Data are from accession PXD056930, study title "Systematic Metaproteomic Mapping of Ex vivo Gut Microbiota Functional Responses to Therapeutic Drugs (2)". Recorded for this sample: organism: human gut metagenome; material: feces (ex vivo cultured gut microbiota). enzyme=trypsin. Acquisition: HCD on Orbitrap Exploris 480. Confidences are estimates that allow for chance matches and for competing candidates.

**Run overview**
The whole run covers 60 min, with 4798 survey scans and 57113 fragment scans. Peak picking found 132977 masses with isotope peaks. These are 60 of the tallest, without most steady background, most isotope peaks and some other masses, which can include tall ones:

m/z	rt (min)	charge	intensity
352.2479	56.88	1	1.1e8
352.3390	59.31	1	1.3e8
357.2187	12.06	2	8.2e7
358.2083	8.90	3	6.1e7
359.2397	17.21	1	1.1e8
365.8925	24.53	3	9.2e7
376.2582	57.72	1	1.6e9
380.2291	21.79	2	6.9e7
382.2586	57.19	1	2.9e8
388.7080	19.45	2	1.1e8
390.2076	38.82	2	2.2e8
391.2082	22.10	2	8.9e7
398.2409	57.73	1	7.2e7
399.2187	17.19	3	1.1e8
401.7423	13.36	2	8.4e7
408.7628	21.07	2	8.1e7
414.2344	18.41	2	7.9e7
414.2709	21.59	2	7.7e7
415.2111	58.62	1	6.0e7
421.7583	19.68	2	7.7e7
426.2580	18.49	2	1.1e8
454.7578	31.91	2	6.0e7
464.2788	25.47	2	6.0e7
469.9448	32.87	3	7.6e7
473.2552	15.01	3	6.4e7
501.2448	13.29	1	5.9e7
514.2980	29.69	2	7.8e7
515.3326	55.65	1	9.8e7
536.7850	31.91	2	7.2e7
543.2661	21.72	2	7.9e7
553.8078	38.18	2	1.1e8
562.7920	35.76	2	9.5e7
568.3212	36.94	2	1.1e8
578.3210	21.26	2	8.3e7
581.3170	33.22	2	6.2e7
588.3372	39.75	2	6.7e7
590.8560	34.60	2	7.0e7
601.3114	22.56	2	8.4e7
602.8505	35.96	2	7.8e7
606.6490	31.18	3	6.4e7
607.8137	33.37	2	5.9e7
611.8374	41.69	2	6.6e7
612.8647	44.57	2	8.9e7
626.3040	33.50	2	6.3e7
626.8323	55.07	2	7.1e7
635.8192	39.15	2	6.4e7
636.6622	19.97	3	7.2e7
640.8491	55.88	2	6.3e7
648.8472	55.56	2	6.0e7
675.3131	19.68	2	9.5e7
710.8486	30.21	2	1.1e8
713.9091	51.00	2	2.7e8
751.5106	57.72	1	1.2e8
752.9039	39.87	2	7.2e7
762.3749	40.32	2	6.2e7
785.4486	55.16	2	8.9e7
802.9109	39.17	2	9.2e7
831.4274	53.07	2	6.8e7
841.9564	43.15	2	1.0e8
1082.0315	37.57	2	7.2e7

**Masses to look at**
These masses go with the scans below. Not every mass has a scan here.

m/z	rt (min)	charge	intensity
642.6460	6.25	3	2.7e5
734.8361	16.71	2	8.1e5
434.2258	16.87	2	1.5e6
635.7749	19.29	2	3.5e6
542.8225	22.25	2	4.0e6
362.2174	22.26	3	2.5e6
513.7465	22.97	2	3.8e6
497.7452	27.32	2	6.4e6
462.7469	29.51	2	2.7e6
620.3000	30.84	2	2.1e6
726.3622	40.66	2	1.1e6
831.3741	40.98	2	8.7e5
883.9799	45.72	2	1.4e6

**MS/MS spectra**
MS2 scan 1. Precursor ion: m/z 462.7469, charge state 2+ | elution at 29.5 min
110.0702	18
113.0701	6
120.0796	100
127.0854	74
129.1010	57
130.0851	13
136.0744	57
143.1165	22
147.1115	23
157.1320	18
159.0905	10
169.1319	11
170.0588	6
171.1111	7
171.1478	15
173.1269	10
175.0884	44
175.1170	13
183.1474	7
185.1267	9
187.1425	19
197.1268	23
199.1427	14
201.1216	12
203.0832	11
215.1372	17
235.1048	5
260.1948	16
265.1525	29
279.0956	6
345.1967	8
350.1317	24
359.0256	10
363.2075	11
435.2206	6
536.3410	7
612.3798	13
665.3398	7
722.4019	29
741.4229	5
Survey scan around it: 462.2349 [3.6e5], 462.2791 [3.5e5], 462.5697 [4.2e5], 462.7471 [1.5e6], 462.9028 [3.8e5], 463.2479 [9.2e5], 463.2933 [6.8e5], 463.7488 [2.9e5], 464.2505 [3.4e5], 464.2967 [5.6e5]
Peptide: AMADYIIK
Chance of being right: 0.98
Peak assignments: y1-H2O at 129.1010 | y1-NH3 at 130.0851 | imm. Y at 136.0744 | y1 at 147.1115 | a2 at 175.0884 | b2 at 203.0832 | y2 at 260.1948 | int(ADY) at 350.1317 | y4 at 536.3410 | y6 at 722.4019

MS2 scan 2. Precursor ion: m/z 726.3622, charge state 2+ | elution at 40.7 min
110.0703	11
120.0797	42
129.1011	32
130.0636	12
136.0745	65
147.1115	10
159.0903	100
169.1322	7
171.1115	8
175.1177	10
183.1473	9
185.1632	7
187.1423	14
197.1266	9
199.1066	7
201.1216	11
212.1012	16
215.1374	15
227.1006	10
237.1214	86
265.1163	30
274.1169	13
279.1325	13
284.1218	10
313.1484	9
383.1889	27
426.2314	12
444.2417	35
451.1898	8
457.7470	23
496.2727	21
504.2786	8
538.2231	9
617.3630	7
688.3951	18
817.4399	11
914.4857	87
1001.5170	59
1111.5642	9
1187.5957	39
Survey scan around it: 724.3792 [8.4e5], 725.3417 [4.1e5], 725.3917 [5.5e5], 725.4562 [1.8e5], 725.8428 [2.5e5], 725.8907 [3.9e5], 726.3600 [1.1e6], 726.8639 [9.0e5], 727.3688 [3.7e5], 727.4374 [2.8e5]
Peptide: TYWSPEAIERVT
Chance of being right: 0.99
Peak assignments: imm. Y at 136.0745 | imm. W at 159.0903 | int(PE-CO) at 199.1066 | y2-H2O at 201.1216 | int(PE) at 227.1006 | a2 at 237.1214 | b2 at 265.1163 | int(WS) at 274.1169 | b3 at 451.1898 | y8^2 at 457.7470 | y4 at 504.2786 | b4 at 538.2231 | y5 at 617.3630 | y6 at 688.3951 | y7 at 817.4399 | y8 at 914.4857 | y9 at 1001.5170 | y10 at 1187.5957

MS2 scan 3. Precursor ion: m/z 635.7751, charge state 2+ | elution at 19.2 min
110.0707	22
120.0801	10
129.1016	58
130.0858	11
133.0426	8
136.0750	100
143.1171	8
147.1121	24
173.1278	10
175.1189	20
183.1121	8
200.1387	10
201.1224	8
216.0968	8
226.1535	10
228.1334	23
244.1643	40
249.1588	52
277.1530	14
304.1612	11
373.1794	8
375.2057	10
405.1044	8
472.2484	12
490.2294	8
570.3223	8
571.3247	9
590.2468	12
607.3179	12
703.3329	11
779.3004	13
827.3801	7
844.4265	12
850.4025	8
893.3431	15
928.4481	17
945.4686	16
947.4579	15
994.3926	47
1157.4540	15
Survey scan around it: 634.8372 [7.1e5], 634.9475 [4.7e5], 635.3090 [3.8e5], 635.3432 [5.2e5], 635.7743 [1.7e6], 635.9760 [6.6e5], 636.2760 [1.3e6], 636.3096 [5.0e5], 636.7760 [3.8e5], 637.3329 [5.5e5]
Peptide: IYTNC[Carbamidomethyl]EDMPK
Chance of being right: 0.99
Peak assignments: y1-H2O at 129.1016 | y1-NH3 at 130.0858 | imm. C(cam) at 133.0426 | imm. Y at 136.0750 | y1 at 147.1121 | int(TN) at 216.0968 | y2-H2O at 226.1535 | y2 at 244.1643 | a2 at 249.1588 | b2 at 277.1530 | y3 at 375.2057 | int(C[Carbamidomethyl]ED) at 405.1044 | y4 at 490.2294 | y6 at 779.3004 | y7 at 893.3431 | y8 at 994.3926 | y9 at 1157.4540

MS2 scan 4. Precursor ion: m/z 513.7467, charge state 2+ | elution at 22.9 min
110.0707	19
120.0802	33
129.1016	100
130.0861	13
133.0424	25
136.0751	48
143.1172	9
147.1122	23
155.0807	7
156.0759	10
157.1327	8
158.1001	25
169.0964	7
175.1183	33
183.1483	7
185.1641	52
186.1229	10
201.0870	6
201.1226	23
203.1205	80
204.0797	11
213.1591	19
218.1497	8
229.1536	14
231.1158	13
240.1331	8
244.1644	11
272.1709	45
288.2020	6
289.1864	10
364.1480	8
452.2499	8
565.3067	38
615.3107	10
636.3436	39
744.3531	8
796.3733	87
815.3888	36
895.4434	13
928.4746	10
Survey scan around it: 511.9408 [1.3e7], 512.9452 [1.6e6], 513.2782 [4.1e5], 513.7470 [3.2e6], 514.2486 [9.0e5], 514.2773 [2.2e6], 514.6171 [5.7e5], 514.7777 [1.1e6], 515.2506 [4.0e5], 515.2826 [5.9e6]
Peptide: MVC[Carbamidomethyl]AGGYIR
Chance of being right: 0.99
Peak assignments: imm. C(cam) at 133.0424 | imm. Y at 136.0751 | y1 at 175.1183 | a2 at 203.1205 | b2 at 231.1158 | y2 at 288.2020 | y5 at 565.3067 | y6 at 636.3436 | y7 at 796.3733 | y8 at 895.4434

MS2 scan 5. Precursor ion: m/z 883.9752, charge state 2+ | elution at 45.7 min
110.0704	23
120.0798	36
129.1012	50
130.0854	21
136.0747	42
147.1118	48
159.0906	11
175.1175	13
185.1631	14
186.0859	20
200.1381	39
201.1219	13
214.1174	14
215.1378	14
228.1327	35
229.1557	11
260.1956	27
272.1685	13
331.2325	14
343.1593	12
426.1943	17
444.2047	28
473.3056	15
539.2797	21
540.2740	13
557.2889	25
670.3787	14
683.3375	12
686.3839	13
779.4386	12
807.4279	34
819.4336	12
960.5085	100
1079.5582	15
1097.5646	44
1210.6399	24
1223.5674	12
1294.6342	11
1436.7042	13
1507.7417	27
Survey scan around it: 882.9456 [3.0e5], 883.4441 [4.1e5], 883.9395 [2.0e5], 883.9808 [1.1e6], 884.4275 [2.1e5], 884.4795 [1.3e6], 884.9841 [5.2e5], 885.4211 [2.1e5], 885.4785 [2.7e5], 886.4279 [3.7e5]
Peptide: NLDTLLHPQFDAAALK
Chance of being right: 0.99
Peak assignments: imm. H at 110.0704 | imm. F at 120.0798 | y1-H2O at 129.1012 | y1-NH3 at 130.0854 | y1 at 147.1118 | a2 at 200.1381 | int(AAA) at 214.1174 | int(TL) at 215.1378 | b2 at 228.1327 | y2 at 260.1956 | y3 at 331.2325 | b3 at 343.1593 | b4-H2O at 426.1943 | b4 at 444.2047 | y5 at 473.3056 | b5-H2O at 539.2797 | b5 at 557.2889 | b6 at 670.3787 | b12^2 at 683.3375 | a7 at 779.4386 | b7 at 807.4279 | y9 at 960.5085 | y10-H2O at 1079.5582 | y10 at 1097.5646 | y11 at 1210.6399 | b11 at 1294.6342 | b13 at 1436.7042 | b14 at 1507.7417

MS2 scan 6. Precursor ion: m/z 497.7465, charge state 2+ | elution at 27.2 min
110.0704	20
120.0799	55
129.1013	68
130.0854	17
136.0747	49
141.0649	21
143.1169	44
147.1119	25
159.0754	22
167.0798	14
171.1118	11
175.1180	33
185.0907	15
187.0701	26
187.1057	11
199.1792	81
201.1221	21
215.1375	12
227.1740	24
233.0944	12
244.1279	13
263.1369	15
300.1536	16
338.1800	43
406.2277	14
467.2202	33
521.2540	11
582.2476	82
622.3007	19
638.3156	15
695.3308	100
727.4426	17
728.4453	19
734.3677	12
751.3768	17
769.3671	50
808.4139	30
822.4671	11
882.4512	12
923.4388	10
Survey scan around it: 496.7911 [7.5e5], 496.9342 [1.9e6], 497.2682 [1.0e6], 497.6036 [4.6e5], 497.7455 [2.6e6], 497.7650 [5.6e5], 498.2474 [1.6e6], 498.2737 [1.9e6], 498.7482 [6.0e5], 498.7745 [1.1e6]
Peptide: ADIIDEYR
Chance of being right: 0.99
Peak assignments: imm. Y at 136.0747 | a2 at 159.0754 | y1 at 175.1180 | b2 at 187.0701 | b3 at 300.1536 | y2 at 338.1800 | y3 at 467.2202 | y4 at 582.2476 | y5 at 695.3308 | y6 at 808.4139 | y7 at 923.4388

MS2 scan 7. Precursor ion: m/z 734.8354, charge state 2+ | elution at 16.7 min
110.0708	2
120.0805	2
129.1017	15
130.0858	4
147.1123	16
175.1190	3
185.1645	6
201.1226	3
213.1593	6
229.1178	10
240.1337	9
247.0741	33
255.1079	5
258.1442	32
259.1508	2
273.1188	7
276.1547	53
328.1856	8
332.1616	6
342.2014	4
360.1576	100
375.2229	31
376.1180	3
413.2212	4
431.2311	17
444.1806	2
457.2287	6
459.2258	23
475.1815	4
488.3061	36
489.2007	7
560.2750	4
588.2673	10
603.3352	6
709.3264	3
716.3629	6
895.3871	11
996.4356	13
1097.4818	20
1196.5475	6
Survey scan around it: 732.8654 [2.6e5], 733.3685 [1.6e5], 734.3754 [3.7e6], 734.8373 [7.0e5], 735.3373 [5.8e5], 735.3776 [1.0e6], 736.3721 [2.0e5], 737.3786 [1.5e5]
Peptide: GSQVTTGEENSGFR
Chance of being right: 0.90
Peak assignments: imm. F at 120.0805 | y1 at 175.1190 | b3-H2O at 255.1079 | b3 at 273.1188 | y6 at 709.3264 | y8 at 895.3871 | y9 at 996.4356 | y10 at 1097.4818 | y11 at 1196.5475

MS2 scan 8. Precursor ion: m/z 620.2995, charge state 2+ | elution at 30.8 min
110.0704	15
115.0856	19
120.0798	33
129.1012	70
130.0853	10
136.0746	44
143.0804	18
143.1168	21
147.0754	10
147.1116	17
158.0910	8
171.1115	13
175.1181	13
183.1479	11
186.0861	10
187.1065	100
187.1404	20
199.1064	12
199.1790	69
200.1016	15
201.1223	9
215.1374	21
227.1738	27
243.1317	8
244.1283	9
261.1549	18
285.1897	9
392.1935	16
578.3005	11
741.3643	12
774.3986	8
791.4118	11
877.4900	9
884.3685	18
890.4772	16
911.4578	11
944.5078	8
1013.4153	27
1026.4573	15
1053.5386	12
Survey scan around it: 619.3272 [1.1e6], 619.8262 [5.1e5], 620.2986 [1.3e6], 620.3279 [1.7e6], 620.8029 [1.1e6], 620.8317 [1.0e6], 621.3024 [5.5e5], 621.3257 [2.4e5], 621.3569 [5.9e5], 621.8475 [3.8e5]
Peptide: LLEYDDVMNK
Chance of being right: 0.99
Peak assignments: y1-H2O at 129.1012 | y1-NH3 at 130.0853 | imm. Y at 136.0746 | y1 at 147.1116 | a2 at 199.1790 | b2 at 227.1738 | y2-NH3 at 244.1283 | y2 at 261.1549 | y3 at 392.1935 | y7 at 884.3685 | y8 at 1013.4153

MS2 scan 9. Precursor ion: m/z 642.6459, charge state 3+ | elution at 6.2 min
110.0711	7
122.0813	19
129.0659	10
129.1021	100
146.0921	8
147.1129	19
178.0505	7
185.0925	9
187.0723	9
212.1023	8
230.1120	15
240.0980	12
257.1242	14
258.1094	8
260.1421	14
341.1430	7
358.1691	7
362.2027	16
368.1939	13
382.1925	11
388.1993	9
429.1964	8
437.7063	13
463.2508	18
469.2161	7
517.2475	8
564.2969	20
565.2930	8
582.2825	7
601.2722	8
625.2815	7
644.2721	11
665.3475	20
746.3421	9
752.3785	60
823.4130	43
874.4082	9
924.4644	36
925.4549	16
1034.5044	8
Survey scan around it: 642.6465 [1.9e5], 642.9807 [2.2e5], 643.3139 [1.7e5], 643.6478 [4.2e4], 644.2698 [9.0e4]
Peptide: MKQETQQQTASTTTSQK
Chance of being right: 0.99
Peak assignments: y1-H2O at 129.1021 | y1 at 147.1129 | int(TQ-H2O) at 212.1023 | int(TQ) at 230.1120 | int(QE-H2O) at 240.0980 | int(QQ) at 257.1242 | int(QE) at 258.1094 | b2 at 260.1421 | int(TQQ) at 358.1691 | y3 at 362.2027 | b3 at 388.1993 | b7-NH3^2 at 429.1964 | b7^2 at 437.7063 | y4 at 463.2508 | b4 at 517.2475 | y5 at 564.2969 | y11-NH3^2 at 582.2825 | b5-NH3 at 601.2722 | y6 at 665.3475 | b6 at 746.3421 | y7 at 752.3785 | y8 at 823.4130 | b7 at 874.4082 | y9 at 924.4644 | y10-H2O at 1034.5044

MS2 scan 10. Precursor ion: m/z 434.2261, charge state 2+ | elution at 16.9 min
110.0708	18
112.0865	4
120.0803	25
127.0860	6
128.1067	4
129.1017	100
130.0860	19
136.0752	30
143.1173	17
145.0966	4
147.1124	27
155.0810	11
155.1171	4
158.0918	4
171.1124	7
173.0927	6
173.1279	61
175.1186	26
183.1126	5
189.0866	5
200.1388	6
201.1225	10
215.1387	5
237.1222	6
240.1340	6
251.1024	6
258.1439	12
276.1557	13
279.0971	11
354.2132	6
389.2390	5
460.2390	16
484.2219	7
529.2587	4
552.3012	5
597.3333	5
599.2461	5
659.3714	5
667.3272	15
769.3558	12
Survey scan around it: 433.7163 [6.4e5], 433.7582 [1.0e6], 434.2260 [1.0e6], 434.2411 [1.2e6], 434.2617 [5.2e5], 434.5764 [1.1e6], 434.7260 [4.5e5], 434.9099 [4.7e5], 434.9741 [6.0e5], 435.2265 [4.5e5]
Peptide: TVDYIEK
Chance of being right: 0.95
Peak assignments: y1-H2O at 129.1017 | y1-NH3 at 130.0860 | imm. Y at 136.0752 | y1 at 147.1124 | a2 at 173.1279 | b2-H2O at 183.1126 | b2 at 201.1225 | y2-H2O at 258.1439 | y2 at 276.1557 | y3 at 389.2390 | y4 at 552.3012 | y5 at 667.3272

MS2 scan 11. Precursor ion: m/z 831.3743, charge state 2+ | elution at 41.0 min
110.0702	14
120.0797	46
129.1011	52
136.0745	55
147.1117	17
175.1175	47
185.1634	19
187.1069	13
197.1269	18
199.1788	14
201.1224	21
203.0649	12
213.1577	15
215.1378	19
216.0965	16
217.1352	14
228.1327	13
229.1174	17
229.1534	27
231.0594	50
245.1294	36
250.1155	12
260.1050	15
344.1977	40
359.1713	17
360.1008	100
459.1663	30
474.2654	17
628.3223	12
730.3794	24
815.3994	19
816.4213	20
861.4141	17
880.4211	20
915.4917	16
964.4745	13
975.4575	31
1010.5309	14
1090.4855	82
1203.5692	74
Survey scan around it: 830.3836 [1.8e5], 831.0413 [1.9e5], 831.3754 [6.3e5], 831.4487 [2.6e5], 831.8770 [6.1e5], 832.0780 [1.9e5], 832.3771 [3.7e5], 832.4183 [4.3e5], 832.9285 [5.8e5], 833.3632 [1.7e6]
Peptide: DDEVIDNMQQALDR
Chance of being right: 0.99
Peak assignments: y1 at 175.1175 | int(VI-CO) at 185.1634 | int(EV-CO) at 201.1224 | a2 at 203.0649 | int(VI) at 213.1577 | int(EV) at 229.1174 | b2 at 231.0594 | int(MQ) at 260.1050 | b3 at 360.1008 | b4 at 459.1663 | y4 at 474.2654 | y6 at 730.3794 | y7 at 861.4141 | y8 at 975.4575 | y9 at 1090.4855 | y10 at 1203.5692

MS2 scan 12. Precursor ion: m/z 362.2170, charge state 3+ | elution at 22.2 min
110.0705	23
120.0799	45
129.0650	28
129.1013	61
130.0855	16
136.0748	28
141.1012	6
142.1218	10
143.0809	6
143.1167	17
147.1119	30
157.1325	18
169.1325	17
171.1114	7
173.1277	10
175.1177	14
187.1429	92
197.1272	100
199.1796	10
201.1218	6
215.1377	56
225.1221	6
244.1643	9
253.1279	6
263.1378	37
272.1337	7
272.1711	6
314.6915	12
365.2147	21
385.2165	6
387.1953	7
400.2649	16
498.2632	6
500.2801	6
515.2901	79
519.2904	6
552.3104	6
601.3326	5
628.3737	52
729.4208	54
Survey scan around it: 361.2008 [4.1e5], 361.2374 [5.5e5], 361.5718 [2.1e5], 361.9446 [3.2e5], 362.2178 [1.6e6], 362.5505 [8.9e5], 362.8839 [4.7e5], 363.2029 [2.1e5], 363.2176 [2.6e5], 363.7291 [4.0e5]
Peptide: EIITIDRPK
Chance of being right: 0.99
Peak assignments: y1-H2O at 129.1013 | y1-NH3 at 130.0855 | y1 at 147.1119 | a2 at 215.1377 | b2-H2O at 225.1221 | y2 at 244.1643 | y5^2 at 314.6915 | y6^2 at 365.2147 | int(IDR) at 385.2165 | y3 at 400.2649 | y4-NH3 at 498.2632 | y4 at 515.2901 | y5 at 628.3737 | y6 at 729.4208

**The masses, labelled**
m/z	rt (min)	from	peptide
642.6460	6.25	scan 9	MKQETQQQTASTTTSQK
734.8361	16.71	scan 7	GSQVTTGEENSGFR
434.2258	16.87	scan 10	TVDYIEK
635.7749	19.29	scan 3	IYTNC[Carbamidomethyl]EDMPK
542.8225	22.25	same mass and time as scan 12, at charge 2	EIITIDRPK
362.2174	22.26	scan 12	EIITIDRPK
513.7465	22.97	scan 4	MVC[Carbamidomethyl]AGGYIR
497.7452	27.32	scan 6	ADIIDEYR
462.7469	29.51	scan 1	AMADYIIK
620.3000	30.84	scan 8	LLEYDDVMNK
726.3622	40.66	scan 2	TYWSPEAIERVT
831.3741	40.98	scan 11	DDEVIDNMQQALDR
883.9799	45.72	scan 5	NLDTLLHPQFDAAALK